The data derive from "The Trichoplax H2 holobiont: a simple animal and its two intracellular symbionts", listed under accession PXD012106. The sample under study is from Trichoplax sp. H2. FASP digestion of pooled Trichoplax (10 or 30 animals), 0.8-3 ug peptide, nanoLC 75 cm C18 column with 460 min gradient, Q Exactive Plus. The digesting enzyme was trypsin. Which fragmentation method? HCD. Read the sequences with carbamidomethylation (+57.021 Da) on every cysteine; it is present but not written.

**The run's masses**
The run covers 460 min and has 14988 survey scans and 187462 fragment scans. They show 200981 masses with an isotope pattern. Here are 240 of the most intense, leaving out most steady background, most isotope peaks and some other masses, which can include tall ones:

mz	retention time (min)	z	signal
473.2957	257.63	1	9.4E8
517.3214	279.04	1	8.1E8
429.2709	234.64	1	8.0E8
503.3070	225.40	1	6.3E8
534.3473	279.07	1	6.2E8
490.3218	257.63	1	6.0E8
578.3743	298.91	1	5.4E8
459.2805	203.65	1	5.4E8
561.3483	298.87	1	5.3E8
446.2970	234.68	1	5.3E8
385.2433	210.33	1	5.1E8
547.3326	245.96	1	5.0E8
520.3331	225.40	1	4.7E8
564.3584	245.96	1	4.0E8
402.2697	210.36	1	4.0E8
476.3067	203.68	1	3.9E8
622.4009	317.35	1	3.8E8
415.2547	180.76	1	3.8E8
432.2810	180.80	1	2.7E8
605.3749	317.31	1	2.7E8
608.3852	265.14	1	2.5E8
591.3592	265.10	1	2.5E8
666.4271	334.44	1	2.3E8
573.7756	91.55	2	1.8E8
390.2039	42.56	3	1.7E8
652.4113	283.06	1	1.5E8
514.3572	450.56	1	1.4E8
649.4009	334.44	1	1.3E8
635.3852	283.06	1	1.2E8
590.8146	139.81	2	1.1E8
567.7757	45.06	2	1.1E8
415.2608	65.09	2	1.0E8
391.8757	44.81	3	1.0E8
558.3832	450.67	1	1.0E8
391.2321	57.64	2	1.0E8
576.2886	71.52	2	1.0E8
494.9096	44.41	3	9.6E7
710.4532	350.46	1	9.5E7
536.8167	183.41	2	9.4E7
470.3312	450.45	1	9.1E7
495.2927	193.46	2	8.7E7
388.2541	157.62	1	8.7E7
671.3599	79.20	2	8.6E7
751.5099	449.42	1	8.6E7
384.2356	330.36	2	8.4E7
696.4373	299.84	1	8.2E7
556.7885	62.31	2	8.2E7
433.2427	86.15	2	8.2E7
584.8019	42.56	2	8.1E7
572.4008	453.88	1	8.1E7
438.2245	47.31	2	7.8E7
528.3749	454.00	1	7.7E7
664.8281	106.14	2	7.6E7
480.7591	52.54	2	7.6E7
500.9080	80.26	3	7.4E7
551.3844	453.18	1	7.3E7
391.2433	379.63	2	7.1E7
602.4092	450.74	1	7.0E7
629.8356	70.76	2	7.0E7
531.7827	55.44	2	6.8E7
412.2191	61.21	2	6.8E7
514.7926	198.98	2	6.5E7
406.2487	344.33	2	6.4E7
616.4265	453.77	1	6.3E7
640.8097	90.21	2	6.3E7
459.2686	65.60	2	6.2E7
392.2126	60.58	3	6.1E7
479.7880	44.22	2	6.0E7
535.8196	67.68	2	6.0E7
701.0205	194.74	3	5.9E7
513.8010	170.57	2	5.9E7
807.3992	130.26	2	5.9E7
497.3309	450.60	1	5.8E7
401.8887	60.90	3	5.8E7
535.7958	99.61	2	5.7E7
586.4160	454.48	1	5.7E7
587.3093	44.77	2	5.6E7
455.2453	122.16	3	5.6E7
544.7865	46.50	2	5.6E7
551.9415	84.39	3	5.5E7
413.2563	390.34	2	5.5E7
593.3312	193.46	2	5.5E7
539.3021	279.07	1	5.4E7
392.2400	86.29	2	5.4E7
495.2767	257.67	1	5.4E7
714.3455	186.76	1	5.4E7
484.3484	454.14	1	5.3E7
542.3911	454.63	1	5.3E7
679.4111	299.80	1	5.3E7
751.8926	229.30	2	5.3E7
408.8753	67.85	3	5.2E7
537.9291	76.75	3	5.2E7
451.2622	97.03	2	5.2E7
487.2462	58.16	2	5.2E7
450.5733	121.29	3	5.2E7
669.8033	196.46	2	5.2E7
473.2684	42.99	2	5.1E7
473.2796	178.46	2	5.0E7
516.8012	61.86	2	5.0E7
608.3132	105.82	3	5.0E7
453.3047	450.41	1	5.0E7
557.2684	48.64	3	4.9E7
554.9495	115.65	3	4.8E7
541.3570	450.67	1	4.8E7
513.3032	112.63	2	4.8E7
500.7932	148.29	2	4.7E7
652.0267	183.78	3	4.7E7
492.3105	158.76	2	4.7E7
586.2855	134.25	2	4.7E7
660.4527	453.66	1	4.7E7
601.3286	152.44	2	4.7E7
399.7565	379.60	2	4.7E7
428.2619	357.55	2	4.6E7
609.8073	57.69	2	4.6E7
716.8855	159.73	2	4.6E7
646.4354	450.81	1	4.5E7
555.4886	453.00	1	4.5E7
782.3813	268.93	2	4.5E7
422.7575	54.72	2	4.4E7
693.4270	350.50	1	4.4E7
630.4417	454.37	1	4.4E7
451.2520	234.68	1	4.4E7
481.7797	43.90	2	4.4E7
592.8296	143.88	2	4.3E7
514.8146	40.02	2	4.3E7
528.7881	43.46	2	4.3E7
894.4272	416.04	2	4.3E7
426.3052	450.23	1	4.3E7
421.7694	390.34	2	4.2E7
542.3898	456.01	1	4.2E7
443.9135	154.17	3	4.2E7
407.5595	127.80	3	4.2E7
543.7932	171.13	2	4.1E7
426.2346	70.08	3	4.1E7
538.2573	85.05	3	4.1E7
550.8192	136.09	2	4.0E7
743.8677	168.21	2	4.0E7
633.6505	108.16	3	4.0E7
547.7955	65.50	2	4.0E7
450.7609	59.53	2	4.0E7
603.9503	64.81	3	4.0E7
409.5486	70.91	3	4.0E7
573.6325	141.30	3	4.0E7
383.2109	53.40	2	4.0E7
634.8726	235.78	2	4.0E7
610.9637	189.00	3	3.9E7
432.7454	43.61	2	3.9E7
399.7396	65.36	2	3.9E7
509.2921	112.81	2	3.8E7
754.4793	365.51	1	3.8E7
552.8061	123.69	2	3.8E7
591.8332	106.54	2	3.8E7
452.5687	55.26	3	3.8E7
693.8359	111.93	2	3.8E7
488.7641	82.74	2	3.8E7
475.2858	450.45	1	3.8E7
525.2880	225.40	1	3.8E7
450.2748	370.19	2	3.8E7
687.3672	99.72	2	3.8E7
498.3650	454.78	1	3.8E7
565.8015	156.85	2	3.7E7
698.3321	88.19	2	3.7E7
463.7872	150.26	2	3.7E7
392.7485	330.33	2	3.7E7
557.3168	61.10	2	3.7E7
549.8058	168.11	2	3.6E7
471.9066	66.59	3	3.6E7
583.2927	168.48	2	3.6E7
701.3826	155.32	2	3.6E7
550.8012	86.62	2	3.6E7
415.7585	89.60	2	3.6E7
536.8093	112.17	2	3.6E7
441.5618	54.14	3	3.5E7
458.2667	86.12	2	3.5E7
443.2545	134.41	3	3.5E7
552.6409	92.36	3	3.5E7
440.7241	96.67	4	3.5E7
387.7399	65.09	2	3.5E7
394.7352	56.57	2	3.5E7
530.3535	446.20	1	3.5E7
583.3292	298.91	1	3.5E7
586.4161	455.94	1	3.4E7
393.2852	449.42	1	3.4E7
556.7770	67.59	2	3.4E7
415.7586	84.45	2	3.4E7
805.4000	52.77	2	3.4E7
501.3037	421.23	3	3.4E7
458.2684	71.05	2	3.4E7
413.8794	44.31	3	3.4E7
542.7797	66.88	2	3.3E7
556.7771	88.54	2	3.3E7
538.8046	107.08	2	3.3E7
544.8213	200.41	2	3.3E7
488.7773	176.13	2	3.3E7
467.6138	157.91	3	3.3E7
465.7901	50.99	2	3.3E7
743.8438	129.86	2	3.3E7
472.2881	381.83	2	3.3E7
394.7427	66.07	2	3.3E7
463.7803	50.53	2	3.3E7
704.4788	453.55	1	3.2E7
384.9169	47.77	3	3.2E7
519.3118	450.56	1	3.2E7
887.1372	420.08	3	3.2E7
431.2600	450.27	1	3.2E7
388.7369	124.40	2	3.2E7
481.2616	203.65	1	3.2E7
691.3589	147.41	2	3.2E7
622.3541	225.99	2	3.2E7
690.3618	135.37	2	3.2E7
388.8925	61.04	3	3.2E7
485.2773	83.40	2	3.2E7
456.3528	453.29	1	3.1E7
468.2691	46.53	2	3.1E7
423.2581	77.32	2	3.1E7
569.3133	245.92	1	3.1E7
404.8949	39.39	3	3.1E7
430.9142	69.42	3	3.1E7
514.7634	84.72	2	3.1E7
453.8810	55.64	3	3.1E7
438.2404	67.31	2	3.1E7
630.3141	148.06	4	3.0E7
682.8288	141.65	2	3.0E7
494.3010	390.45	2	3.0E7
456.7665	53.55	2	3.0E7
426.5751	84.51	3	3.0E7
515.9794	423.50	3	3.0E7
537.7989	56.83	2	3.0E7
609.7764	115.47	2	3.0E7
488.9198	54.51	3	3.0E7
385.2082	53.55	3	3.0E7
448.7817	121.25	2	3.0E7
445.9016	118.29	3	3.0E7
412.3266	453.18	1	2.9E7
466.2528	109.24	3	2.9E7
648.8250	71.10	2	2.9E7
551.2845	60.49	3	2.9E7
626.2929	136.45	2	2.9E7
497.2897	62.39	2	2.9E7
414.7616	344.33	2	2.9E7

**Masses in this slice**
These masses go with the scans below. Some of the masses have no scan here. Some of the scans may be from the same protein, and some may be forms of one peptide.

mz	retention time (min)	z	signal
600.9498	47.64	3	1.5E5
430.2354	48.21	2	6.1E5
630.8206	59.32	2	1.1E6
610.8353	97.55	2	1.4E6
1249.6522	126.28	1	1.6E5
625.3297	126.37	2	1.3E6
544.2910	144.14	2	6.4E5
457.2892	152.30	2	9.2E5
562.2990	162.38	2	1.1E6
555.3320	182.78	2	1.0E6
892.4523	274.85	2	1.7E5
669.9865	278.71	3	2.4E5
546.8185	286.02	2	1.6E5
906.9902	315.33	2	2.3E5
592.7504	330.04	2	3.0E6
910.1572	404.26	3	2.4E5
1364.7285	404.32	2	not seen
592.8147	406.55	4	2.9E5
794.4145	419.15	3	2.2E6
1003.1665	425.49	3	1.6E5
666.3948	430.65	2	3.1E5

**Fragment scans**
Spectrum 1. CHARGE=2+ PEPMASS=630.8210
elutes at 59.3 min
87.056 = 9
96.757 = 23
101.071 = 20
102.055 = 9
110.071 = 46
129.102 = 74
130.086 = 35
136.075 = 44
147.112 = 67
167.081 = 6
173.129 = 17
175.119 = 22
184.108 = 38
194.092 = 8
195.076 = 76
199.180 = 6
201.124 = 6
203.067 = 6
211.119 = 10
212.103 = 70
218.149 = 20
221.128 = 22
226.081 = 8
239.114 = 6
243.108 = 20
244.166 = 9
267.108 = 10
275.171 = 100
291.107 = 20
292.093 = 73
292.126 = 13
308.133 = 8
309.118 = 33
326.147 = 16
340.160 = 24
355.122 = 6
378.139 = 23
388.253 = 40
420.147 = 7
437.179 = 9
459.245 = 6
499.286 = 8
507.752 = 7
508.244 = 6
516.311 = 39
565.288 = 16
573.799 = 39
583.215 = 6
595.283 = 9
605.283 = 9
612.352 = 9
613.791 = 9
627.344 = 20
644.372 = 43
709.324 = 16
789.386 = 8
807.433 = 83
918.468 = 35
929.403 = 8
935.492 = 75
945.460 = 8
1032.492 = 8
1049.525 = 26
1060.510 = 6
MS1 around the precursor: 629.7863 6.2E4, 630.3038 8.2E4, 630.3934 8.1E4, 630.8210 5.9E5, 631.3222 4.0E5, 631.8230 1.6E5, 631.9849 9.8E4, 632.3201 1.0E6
Proposed peptides:
#1 NPNQYQQLGAK (secure, 99%)
Peak identities:
147.112 → y1
218.149 → y2
275.171 → y3
388.253 → y4
516.311 → y5
644.372 → y6
807.433 → y7
935.492 → y8
1049.525 → y9
573.799 → y10++
212.103 → b2
326.147 → b3
129.102 → y1-H2O
130.086 → y1-NH3
201.124 → y2-NH3
499.286 → y5-NH3
627.344 → y6-NH3
918.468 → y8-NH3
565.288 → y10-NH3++
194.092 → b2-H2O
195.076 → b2-NH3
308.133 → b3-H2O
309.118 → b3-NH3
437.179 → b4-NH3
87.056 → a1
184.108 → a2
243.108 → int NQ
292.126 → int QY
340.160 → int PNQ
101.071 → imm(Q)
136.075 → imm(Y)

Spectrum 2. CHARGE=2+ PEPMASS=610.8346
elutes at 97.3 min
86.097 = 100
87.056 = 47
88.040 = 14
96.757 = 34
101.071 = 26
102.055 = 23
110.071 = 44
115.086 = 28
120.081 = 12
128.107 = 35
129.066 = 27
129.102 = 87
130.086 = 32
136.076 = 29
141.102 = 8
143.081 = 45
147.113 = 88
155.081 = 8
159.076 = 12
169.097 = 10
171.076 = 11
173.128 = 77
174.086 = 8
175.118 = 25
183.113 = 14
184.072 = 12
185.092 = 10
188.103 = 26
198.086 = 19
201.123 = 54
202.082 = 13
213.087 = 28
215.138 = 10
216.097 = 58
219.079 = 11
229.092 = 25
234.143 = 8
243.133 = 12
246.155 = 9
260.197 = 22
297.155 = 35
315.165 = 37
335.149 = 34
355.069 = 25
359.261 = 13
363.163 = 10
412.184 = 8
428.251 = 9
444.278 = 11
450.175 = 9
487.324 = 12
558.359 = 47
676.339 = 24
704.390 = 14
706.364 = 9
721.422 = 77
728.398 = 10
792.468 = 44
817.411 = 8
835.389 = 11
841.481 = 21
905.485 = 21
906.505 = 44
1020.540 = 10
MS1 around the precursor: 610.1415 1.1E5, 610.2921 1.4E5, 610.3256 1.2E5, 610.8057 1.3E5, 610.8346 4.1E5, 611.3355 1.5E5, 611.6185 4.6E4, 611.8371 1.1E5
Proposed peptides:
#1 VTNNAYAQVIK (secure, 99%)
Peak identities:
147.113 → y1
260.197 → y2
359.261 → y3
487.324 → y4
558.359 → y5
721.422 → y6
792.468 → y7
906.505 → y8
1020.540 → y9
201.123 → b2
315.165 → b3
129.102 → y1-H2O
130.086 → y1-NH3
704.390 → y6-NH3
183.113 → b2-H2O
297.155 → b3-H2O
412.184 → b4-NH3
173.128 → a2
188.103 → int TN-CO
198.086 → int TN-H2O
216.097 → int TN
229.092 → int NN
363.163 → int YAQ
86.097 → imm(L/I)
87.056 → imm(N)
101.071 → imm(Q)
136.076 → imm(Y)

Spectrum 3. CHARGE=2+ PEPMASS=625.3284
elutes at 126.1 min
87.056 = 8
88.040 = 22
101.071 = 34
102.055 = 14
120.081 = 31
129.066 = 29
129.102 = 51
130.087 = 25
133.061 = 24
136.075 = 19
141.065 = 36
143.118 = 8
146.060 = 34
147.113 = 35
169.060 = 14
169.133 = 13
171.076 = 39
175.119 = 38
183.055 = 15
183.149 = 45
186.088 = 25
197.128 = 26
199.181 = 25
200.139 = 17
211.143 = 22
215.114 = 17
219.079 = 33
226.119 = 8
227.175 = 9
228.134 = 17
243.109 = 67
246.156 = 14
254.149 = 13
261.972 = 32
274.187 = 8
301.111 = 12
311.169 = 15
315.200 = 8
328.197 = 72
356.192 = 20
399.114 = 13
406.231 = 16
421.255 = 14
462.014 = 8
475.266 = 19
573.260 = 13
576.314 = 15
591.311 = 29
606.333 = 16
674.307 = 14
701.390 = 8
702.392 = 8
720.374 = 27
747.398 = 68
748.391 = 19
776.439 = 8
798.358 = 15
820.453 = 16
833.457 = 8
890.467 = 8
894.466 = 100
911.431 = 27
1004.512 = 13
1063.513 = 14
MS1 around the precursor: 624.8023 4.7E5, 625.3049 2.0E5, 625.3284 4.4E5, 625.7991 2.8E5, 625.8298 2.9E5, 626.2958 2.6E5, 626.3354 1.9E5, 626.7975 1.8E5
Proposed peptides:
#1 GAGGIFGVGQSTAK (secure, 99%)
Peak identities:
147.113 → y1
406.231 → y4
591.311 → y6
747.398 → y8
894.466 → y9
129.066 → b2
186.088 → b3
243.109 → b4
356.192 → b5
129.102 → y1-H2O
130.087 → y1-NH3
200.139 → y2-H2O
101.071 → a2
215.114 → a4
328.197 → a5
228.134 → int GGI
120.081 → imm(F)
Apparently also in the isolation window: ANDDLNNAFVR/2 at m/z 624.80, with y1 175.119, y2 274.187, y3 421.255, y5 606.333, y6 720.374, y7 833.457, y9 1063.513

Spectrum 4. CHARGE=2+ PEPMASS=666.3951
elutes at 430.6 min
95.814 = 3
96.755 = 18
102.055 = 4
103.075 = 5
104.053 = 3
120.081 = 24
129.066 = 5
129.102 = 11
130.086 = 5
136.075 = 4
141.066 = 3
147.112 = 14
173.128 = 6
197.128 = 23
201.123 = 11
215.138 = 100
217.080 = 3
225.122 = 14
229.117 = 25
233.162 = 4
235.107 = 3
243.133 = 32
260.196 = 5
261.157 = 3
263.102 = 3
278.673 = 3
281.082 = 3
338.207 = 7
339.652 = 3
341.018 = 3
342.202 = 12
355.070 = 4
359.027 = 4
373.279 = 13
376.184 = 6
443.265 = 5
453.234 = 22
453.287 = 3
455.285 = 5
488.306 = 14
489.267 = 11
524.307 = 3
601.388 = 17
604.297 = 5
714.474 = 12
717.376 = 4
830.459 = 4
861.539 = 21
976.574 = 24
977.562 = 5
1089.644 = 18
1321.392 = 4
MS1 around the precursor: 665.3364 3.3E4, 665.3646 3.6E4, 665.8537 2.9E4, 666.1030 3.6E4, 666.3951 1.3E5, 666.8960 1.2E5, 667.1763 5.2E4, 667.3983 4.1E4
Proposed peptides:
#1 EILDFIIDLIK (secure, 99%)
Peak identities:
147.112 → y1
260.196 → y2
373.279 → y3
488.306 → y4
601.388 → y5
714.474 → y6
861.539 → y7
976.574 → y8
1089.644 → y9
243.133 → b2
129.102 → y1-H2O
130.086 → y1-NH3
225.122 → b2-H2O
338.207 → b3-H2O
453.234 → b4-H2O
102.055 → a1
215.138 → a2
201.123 → int LD-CO
229.117 → int LD
233.162 → int FI-CO
235.107 → int DF-CO
261.157 → int FI
263.102 → int DF
342.202 → int ILD
376.184 → int LDF
455.285 → int IIDL
489.267 → int ILDF
120.081 → imm(F)

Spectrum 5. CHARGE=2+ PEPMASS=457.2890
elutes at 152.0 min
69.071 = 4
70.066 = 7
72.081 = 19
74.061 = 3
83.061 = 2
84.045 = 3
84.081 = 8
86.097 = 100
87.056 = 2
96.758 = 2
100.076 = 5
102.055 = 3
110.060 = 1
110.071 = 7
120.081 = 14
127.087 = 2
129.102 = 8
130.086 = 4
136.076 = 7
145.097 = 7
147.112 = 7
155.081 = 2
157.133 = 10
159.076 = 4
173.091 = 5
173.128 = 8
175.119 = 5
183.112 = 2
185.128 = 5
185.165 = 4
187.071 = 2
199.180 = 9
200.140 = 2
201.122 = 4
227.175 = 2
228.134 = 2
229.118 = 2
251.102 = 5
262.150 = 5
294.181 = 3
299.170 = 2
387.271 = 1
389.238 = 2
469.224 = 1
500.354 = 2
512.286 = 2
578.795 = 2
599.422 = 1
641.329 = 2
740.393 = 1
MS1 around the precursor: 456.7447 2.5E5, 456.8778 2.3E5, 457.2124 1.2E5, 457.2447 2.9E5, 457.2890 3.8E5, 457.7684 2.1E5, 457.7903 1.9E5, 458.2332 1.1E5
Proposed peptides:
#1 IANLLLEK (probable, 90%)
Peak identities:
147.112 → y1
389.238 → y3
185.128 → b2
299.170 → b3
129.102 → y1-H2O
130.086 → y1-NH3
157.133 → a2
199.180 → int LL-CO
200.140 → int NL-CO
227.175 → int LL
228.134 → int NL
84.045 → imm(E-H2O)
84.081 → imm(K-NH3)
86.097 → imm(L/I)
87.056 → imm(N)
102.055 → imm(E)

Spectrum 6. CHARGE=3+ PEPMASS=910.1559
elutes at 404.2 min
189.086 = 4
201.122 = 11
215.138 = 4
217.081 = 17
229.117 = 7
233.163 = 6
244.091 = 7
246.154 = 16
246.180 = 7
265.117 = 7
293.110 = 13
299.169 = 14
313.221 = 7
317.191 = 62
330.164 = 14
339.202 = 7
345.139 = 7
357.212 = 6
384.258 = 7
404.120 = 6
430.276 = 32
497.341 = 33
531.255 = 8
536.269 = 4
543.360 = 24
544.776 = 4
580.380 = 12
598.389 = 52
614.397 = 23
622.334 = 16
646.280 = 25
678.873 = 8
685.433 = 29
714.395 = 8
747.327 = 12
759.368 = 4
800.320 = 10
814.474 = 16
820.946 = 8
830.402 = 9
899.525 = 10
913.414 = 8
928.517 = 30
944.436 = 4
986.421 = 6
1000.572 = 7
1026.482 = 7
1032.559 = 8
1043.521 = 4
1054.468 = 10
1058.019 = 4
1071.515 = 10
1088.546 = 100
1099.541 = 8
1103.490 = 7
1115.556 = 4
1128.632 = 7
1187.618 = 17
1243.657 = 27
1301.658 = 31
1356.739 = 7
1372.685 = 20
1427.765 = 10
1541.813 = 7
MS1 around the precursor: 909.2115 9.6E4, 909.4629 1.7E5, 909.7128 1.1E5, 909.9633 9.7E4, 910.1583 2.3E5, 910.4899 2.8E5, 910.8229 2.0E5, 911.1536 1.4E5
Proposed peptides:
#1 KLAALTPGFTGADIANVCNEAALIAAR (secure, 99%)
Peak identities:
246.154 → y2
317.191 → y3
430.276 → y4
543.360 → y5
614.397 → y6
685.433 → y7
814.474 → y8
928.517 → y9
1088.546 → y10
544.776 → y10++
1187.618 → y11
1301.658 → y12
1372.685 → y13
313.221 → b3
384.258 → b4
497.341 → b5
598.389 → b6
899.525 → b9
1000.572 → b10
1128.632 → b12
1243.657 → b13
622.334 → b13++
1356.739 → b14
678.873 → b14++
1427.765 → b15
714.395 → b15++
1541.813 → b16
820.946 → b17++
1058.019 → b21++
1071.515 → y10-NH3
536.269 → y10-NH3++
580.380 → b6-H2O
201.122 → int DI-CO
215.138 → int LT
229.117 → int DI
244.091 → int NE
299.169 → int IAN
345.139 → int TGAD
357.212 → int AALT
404.120 → int CNE
531.255 → int PGFTGA

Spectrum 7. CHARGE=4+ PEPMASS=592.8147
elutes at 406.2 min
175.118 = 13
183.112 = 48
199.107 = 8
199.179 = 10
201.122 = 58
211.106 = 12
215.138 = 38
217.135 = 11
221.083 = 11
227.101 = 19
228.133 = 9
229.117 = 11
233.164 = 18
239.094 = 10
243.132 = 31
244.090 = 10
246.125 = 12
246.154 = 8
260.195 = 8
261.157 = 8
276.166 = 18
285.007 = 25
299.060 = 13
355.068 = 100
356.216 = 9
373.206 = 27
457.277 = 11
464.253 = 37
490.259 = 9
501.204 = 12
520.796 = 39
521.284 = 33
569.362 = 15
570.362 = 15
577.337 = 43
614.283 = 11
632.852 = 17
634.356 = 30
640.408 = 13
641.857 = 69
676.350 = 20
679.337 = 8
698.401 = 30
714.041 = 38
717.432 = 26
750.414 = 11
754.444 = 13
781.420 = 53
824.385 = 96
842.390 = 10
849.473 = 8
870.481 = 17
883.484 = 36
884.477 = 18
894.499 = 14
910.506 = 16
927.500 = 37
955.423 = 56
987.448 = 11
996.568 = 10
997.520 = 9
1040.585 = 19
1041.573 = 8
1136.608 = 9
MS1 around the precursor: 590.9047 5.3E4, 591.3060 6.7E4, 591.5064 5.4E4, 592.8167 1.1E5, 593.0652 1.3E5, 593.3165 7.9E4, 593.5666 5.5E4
Proposed peptides:
#1 EVLNRDDMIELLGPRPFPEK (secure, 99%)
Peak identities:
373.206 → y3
870.481 → y7
927.500 → y8
464.253 → y8++
1040.585 → y9
520.796 → y9++
577.337 → y10++
641.857 → y11++
698.401 → y12++
676.350 → y17+++
714.041 → y18+++
229.117 → b2
842.390 → b7
632.852 → y11-H2O++
211.106 → b2-H2O
824.385 → b7-H2O
955.423 → b8-H2O
201.122 → a2
199.107 → int PE-CO
215.138 → int IE-CO
227.101 → int PE
228.133 → int LN
243.132 → int IE
356.216 → int IEL
501.204 → int NRDD

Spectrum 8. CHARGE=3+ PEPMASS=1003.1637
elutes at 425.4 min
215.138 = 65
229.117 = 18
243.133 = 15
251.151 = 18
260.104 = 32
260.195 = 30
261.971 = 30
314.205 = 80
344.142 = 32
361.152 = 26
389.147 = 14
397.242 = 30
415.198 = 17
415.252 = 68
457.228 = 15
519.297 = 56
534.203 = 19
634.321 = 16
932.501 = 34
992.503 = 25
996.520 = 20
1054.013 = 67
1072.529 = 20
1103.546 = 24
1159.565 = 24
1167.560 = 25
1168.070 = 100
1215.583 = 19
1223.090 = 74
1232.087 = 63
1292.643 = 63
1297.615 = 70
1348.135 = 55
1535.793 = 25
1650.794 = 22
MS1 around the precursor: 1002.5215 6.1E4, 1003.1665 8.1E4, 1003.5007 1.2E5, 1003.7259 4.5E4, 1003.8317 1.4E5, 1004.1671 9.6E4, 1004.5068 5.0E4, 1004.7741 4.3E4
Proposed peptides:
#1 SLLTMQEVDDLLDELSNVTKEDMQLK (probable, 90%)
Peak identities:
260.195 → y2
519.297 → y4
634.321 → y5
992.503 → y8
1292.643 → y11
1167.560 → y20++
314.205 → b3
415.252 → b4
1223.090 → y21-NH3++
397.242 → b4-H2O
344.142 → int EVD
361.152 → int TMQ
389.147 → int MQE
457.228 → int DDLL

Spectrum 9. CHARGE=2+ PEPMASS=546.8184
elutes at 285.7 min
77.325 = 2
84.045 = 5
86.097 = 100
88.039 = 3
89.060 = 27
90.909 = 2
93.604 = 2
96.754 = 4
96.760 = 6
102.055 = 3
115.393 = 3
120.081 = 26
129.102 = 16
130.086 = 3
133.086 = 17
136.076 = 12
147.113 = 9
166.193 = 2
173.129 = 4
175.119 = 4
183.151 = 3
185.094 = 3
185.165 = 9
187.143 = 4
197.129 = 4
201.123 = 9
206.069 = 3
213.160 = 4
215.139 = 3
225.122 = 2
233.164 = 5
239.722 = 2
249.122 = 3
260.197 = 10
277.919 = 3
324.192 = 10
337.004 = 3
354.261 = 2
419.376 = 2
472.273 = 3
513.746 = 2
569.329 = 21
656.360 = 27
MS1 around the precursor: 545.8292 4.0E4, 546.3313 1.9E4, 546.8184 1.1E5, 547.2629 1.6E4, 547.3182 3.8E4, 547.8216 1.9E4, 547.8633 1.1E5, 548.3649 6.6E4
Proposed peptides:
#1 [Gln->pyro-Glu]-QIVISPPDIK (secure, 99%)
Peak identities:
147.113 → y1
260.197 → y2
472.273 → y4
569.329 → y5
656.360 → y6
225.122 → b2
324.192 → b3
129.102 → y1-H2O
130.086 → y1-NH3
84.045 → a1
197.129 → a2
173.129 → int IS-CO
185.094 → int SP
185.165 → int IV-CO
201.123 → int IS
213.160 → int IV
86.097 → imm(L/I)
88.039 → imm(D)

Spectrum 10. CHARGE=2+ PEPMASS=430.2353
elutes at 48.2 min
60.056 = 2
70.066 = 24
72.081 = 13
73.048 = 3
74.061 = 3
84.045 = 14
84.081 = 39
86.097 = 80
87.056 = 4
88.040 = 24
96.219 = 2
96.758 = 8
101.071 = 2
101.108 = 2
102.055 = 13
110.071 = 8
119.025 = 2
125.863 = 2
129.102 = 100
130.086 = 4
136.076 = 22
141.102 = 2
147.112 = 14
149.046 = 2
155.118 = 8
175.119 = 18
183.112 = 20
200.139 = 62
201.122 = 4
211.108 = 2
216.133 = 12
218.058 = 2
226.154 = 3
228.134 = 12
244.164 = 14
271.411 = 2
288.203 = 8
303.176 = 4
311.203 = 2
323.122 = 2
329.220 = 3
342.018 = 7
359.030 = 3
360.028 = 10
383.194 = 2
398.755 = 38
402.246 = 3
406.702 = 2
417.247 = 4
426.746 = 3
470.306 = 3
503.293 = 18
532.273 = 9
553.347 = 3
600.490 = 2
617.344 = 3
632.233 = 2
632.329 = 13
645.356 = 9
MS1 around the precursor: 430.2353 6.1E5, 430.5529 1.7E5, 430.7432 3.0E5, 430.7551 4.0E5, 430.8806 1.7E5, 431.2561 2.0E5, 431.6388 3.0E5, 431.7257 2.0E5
Proposed peptides:
#1 NLETVQR (uncertain, 60%)
#2 something else (uncertain, 40%)
Peak identities:
175.119 → y1
303.176 → y2
402.246 → y3
503.293 → y4
228.134 → b2
211.108 → b2-NH3
87.056 → a1
200.139 → a2
72.081 → imm(V)
74.061 → imm(T)
84.045 → imm(E-H2O)
86.097 → imm(L/I)
101.071 → imm(Q)
102.055 → imm(E)

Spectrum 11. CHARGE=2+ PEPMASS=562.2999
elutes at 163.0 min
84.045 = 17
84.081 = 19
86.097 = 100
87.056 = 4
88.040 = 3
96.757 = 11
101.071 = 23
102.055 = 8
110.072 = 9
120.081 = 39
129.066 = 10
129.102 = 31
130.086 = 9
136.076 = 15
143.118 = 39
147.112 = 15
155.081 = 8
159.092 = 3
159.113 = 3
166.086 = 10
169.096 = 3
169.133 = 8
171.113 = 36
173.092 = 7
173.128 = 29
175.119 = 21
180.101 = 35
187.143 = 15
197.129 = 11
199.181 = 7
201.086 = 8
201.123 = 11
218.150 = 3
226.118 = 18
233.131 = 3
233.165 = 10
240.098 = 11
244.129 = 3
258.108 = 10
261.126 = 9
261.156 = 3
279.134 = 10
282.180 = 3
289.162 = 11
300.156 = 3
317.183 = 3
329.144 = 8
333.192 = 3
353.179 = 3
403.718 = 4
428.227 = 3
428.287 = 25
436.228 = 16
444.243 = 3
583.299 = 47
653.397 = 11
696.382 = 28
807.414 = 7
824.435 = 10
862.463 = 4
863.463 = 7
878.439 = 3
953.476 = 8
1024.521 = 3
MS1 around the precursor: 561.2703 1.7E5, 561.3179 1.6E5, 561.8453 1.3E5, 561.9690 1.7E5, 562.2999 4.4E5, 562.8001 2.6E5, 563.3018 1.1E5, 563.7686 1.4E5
Proposed peptides:
#1 VAEQIFFNR (secure, 99%)
Peak identities:
175.119 → y1
289.162 → y2
436.228 → y3
583.299 → y4
696.382 → y5
824.435 → y6
953.476 → y7
1024.521 → y8
171.113 → b2
300.156 → b3
807.414 → y6-NH3
143.118 → a2
173.092 → int AE-CO
201.086 → int AE
240.098 → int EQ-H2O
258.108 → int EQ
329.144 → int AEQ
84.045 → imm(E-H2O)
86.097 → imm(L/I)
87.056 → imm(N)
101.071 → imm(Q)
102.055 → imm(E)
120.081 → imm(F)

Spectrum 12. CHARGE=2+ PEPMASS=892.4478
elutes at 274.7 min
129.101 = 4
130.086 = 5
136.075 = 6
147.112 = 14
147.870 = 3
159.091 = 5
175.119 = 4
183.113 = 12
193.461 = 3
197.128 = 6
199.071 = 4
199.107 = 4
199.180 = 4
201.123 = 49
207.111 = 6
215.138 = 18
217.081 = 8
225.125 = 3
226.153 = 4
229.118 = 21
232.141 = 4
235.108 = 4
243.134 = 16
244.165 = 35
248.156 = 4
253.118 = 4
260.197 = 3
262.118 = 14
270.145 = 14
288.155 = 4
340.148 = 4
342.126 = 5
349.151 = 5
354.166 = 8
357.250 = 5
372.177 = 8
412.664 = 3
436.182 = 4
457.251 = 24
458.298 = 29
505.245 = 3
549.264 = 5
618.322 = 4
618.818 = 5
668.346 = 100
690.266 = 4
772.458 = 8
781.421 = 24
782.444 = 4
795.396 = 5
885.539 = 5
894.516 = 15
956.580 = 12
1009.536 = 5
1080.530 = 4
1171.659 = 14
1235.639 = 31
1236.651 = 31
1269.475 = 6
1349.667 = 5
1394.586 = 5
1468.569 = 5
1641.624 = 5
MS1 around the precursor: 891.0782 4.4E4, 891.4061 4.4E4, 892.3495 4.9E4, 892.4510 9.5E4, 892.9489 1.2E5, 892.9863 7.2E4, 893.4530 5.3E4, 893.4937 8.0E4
Proposed peptides:
#1 ISSFNPEDLLPNPQGR (probable, 90%)
Peak identities:
175.119 → y1
232.141 → y2
457.251 → y4
668.346 → y6
781.421 → y7
894.516 → y8
1009.536 → y9
1235.639 → y11
618.322 → y11++
1349.667 → y12
201.123 → b2
288.155 → b3
549.264 → b5
183.113 → b2-H2O
270.145 → b3-H2O
207.111 → int SF-CO
229.118 → int DL
235.108 → int SF
262.118 → int FN
342.126 → int PED
349.151 → int SFN
436.182 → int SSFN
1236.651 → y11 iso1
Apparently also in the isolation window: EIELESQALSNLPTIK/2 at m/z 892.99, with y1 147.112, b2 243.134, y2 260.197, b3 372.177, y4 458.298, y7 772.458, y8 885.539, y9 956.580, y11 1171.659

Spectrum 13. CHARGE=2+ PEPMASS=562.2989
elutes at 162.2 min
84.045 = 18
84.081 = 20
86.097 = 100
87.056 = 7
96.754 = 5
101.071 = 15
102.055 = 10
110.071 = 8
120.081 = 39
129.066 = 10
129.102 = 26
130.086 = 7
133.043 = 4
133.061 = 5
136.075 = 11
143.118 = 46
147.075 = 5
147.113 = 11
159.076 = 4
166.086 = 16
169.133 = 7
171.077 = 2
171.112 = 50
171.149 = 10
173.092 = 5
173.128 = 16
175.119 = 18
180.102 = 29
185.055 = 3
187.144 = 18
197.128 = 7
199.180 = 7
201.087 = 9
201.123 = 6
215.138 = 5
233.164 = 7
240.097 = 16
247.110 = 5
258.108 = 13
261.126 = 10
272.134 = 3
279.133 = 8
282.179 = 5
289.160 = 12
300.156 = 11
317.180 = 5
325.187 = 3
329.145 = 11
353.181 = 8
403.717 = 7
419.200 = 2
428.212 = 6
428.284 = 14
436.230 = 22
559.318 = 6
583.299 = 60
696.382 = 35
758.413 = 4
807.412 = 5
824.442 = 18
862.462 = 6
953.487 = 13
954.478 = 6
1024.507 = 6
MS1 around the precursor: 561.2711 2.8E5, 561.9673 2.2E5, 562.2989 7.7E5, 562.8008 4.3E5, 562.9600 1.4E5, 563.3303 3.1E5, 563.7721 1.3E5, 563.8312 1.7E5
Same precursor as scan 11. Shared peaks include that scan's b3, y1, y2, y3, y4, y5, y6 and y7.
Proposed peptides:
#1 VAEQIFFNR (secure, 99%)
Peak identities:
175.119 → y1
289.160 → y2
436.230 → y3
583.299 → y4
696.382 → y5
824.442 → y6
953.487 → y7
171.112 → b2
300.156 → b3
428.212 → b4
272.134 → y2-NH3
419.200 → y3-NH3
807.412 → y6-NH3
143.118 → a2
173.092 → int AE-CO
201.087 → int AE
240.097 → int EQ-H2O
258.108 → int EQ
329.145 → int AEQ
84.045 → imm(E-H2O)
86.097 → imm(L/I)
87.056 → imm(N)
101.071 → imm(Q)
102.055 → imm(E)
120.081 → imm(F)

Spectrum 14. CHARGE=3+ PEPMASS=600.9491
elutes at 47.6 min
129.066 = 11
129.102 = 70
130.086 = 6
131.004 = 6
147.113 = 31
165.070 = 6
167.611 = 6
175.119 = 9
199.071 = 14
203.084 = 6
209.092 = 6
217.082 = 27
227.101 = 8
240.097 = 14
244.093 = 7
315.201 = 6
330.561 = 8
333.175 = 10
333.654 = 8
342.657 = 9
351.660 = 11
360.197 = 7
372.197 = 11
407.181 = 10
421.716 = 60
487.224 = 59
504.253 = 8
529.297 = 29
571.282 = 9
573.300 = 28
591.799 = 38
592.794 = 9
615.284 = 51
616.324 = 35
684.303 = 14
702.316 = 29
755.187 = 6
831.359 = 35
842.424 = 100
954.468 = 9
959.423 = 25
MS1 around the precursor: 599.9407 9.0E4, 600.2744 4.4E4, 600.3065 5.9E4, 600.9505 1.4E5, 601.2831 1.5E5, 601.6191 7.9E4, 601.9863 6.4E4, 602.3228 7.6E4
Proposed peptides:
#1 RSGADQSEQPESPVGEK (secure, 99%)
Peak identities:
147.113 → y1
333.175 → y3
529.297 → y5
616.324 → y6
842.424 → y8
421.716 → y8++
372.197 → b4
487.224 → b5
615.284 → b6
702.316 → b7
351.660 → b7++
831.359 → b8
959.423 → b9
129.102 → y1-H2O
130.086 → y1-NH3
684.303 → b7-H2O
342.657 → b7-H2O++
407.181 → b8-H2O++
129.066 → int GA
199.071 → int SE-H2O
209.092 → int PE-H2O
217.082 → int SE
227.101 → int PE
244.093 → int DQ

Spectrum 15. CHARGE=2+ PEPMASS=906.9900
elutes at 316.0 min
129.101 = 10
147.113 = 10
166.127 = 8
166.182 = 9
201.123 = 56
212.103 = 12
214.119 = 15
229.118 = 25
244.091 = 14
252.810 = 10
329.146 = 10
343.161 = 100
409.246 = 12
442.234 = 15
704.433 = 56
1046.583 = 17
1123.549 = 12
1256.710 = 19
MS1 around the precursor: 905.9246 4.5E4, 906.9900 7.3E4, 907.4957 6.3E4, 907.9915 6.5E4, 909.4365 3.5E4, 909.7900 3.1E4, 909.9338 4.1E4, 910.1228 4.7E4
Proposed peptides:
#1 DLNVDPIDQVPVVYVK (secure, 99%)
Peak identities:
147.113 → y1
409.246 → y3
704.433 → y6
1046.583 → y9
1256.710 → y11
229.118 → b2
343.161 → b3
442.234 → b4
129.101 → y1-H2O
201.123 → a2
214.119 → int NV
244.091 → int DQ
329.146 → int NVD

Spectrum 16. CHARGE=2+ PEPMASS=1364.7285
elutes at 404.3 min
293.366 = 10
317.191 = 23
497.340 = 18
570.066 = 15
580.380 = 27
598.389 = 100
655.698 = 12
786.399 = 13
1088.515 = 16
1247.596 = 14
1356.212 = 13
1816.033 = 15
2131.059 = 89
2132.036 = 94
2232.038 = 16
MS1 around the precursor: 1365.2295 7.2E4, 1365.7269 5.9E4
Same neutral mass as scan 6, at another charge and at about the same time. Shared peaks include that scan's b5, b6 and y3.
Proposed peptides:
#1 KLAALTPGFTGADIANVCNEAALIAAR (uncertain, 60%)
#2 something else (uncertain, 40%)
Peak identities:
317.191 → y3
2131.059 → y21
497.340 → b5
598.389 → b6
580.380 → b6-H2O
1356.212 → parent-NH3++

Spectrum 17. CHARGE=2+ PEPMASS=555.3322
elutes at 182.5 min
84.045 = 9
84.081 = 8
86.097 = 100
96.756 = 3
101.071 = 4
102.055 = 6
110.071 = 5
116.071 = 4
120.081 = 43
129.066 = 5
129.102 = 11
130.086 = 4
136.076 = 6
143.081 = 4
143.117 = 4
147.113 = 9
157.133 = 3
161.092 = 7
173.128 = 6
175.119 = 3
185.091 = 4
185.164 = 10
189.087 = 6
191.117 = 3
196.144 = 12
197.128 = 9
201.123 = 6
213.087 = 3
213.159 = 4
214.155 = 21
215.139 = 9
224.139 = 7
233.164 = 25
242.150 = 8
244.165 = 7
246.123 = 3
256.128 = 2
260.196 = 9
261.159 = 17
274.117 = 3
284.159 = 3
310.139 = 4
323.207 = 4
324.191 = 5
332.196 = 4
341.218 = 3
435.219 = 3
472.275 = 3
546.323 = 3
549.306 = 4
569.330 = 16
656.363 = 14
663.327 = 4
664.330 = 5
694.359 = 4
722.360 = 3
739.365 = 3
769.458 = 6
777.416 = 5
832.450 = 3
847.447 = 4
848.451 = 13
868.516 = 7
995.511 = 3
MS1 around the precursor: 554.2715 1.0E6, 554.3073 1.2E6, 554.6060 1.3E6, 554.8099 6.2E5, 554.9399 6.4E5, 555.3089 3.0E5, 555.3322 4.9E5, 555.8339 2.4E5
Compared with scan 9, this peptide measures about 17.03 Da heavier. The peaks in common include that scan's y1, y2, y4, y5 and y6. Moved by the same mass: that scan's b2 to 242.150, b3 to 341.218.
Proposed peptides:
#1 QIVISPPDIK (secure, 99%)
Peak identities:
147.113 → y1
260.196 → y2
472.275 → y4
569.330 → y5
656.363 → y6
868.516 → y8
242.150 → b2
341.218 → b3
129.102 → y1-H2O
130.086 → y1-NH3
224.139 → b2-H2O
323.207 → b3-H2O
324.191 → b3-NH3
832.450 → b8-H2O
101.071 → a1
214.155 → a2
546.323 → parent-H2O++
173.128 → int IS-CO
185.091 → int SP
185.164 → int IV-CO
201.123 → int IS
213.087 → int PD
213.159 → int IV
310.139 → int PPD
84.045 → imm(Q-NH3)
84.081 → imm(K-NH3)
86.097 → imm(L/I)
Apparently also in the isolation window: IFAIDINSSK/2 at m/z 554.31, with b2 261.159, b3 332.196, y4 435.219, y6 663.327, y8 847.447

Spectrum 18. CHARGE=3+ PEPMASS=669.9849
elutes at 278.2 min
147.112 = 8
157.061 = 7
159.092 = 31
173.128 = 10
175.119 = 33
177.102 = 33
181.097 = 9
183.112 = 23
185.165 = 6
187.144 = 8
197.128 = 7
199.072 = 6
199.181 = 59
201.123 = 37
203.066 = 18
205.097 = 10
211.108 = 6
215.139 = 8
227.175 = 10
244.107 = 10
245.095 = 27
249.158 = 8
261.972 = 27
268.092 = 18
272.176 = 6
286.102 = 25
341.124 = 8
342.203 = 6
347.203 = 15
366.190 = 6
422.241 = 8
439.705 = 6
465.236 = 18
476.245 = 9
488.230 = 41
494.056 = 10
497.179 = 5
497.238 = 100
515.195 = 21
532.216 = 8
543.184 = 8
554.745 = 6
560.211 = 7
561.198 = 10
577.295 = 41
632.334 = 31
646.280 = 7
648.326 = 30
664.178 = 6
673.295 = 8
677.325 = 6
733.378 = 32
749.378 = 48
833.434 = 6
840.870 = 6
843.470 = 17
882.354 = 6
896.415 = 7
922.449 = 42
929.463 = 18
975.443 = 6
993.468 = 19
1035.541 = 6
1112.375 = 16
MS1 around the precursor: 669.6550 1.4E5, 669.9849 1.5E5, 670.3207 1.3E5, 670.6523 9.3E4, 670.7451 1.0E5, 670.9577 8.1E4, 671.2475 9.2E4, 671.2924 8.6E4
Proposed peptides: not identified

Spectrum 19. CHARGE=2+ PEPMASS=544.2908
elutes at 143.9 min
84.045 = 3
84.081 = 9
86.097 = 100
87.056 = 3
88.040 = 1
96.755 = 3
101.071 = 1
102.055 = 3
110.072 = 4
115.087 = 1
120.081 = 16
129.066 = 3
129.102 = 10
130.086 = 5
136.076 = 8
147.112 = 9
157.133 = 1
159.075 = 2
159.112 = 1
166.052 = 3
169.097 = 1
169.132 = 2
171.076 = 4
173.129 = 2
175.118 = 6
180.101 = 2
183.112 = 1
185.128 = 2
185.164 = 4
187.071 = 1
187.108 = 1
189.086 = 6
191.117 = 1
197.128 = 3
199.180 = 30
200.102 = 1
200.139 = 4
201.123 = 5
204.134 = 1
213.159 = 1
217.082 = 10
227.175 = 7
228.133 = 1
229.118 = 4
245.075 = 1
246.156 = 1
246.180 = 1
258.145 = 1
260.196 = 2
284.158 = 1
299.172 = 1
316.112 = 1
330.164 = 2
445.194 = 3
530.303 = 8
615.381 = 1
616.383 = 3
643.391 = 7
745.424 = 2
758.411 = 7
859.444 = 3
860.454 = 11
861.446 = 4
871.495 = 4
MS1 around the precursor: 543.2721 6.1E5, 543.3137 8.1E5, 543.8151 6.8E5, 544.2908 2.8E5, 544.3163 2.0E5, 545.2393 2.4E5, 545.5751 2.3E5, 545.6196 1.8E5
Proposed peptides:
#1 TDLDINAVAR (secure, 99%)
Peak identities:
175.118 → y1
246.156 → y2
530.303 → y5
643.391 → y6
758.411 → y7
871.495 → y8
217.082 → b2
330.164 → b3
445.194 → b4
189.086 → a2
200.139 → int IN-CO
201.123 → int DL-CO
228.133 → int IN
229.118 → int DL
299.172 → int INA
86.097 → imm(L/I)
87.056 → imm(N)
88.040 → imm(D)

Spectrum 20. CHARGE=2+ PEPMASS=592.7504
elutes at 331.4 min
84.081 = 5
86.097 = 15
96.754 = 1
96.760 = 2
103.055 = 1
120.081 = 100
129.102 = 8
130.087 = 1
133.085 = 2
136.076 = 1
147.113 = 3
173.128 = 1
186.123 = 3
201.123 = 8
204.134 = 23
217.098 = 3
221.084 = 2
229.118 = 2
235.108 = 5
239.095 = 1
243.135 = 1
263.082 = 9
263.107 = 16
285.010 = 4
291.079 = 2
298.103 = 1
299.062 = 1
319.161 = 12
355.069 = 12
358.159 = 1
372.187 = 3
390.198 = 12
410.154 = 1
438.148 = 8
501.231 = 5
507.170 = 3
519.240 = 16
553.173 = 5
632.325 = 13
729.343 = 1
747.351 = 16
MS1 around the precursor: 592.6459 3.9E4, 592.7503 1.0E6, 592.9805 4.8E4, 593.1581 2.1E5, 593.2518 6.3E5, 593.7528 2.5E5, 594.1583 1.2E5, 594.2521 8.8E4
Proposed peptides: no peptide assigned

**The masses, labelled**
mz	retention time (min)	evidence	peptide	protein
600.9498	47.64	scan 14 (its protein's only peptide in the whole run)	RSGADQSEQPESPVGEK	Uncharacterized protein (B3RYS3) (rests on one peptide)
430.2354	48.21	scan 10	NLETVQR (uncertain)	AAA+ ATPase domain-containing protein (B3S6M8), if the peptide is right
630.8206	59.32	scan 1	NPNQYQQLGAK	AAA+ ATPase domain-containing protein (B3S6M8)
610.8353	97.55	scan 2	VTNNAYAQVIK	AAA+ ATPase domain-containing protein (B3S6M8)
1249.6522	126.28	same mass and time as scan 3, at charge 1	GAGGIFGVGQSTAK	AAA+ ATPase domain-containing protein (B3S6M8)
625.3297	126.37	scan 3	GAGGIFGVGQSTAK	AAA+ ATPase domain-containing protein (B3S6M8)
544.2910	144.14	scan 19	TDLDINAVAR	AAA+ ATPase domain-containing protein (B3S6M8)
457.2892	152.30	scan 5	IANLLLEK	AAA+ ATPase domain-containing protein (B3S6M8)
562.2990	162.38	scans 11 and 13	VAEQIFFNR	AAA+ ATPase domain-containing protein (B3S6M8)
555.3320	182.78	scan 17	QIVISPPDIK	AAA+ ATPase domain-containing protein (B3S6M8)
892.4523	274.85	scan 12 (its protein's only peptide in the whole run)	ISSFNPEDLLPNPQGR	Carbonic anhydrase (B3RJD2) (rests on one peptide)
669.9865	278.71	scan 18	unlabelled	-
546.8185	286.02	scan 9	[Gln->pyro-Glu]-QIVISPPDIK	AAA+ ATPase domain-containing protein (B3S6M8)
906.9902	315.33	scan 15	DLNVDPIDQVPVVYVK	AAA+ ATPase domain-containing protein (B3S6M8)
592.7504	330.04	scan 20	unlabelled	-
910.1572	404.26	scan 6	KLAALTPGFTGADIANVCNEAALIAAR	AAA+ ATPase domain-containing protein (B3S6M8)
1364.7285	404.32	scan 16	KLAALTPGFTGADIANVCNEAALIAAR (uncertain)	AAA+ ATPase domain-containing protein (B3S6M8), if the peptide is right
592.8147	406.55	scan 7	EVLNRDDMIELLGPRPFPEK	AAA+ ATPase domain-containing protein (B3S6M8)
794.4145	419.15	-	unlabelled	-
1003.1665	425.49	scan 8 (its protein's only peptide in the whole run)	SLLTMQEVDDLLDELSNVTKEDMQLK	DNA ligase (B3RZT0) (rests on one peptide)
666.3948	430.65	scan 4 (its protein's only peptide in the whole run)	EILDFIIDLIK	Transcription initiation factor TFIID subunit 2 (B3S247) (rests on one peptide)

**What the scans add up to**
- Scans 1, 2, 3, 5, 6, 7, 9, 11, 13, 15, 17 and 19: 10 peptides of AAA+ ATPase domain-containing protein (TRIADDRAFT_30182, B3S6M8, Trichoplax adhaerens). These scans cover residues 222-237, 271-284, 318-328, 462-471, 486-522, 626-634, 646-656 and 719-746 of its 773 residues. Scans 10 and 16 may belong here too.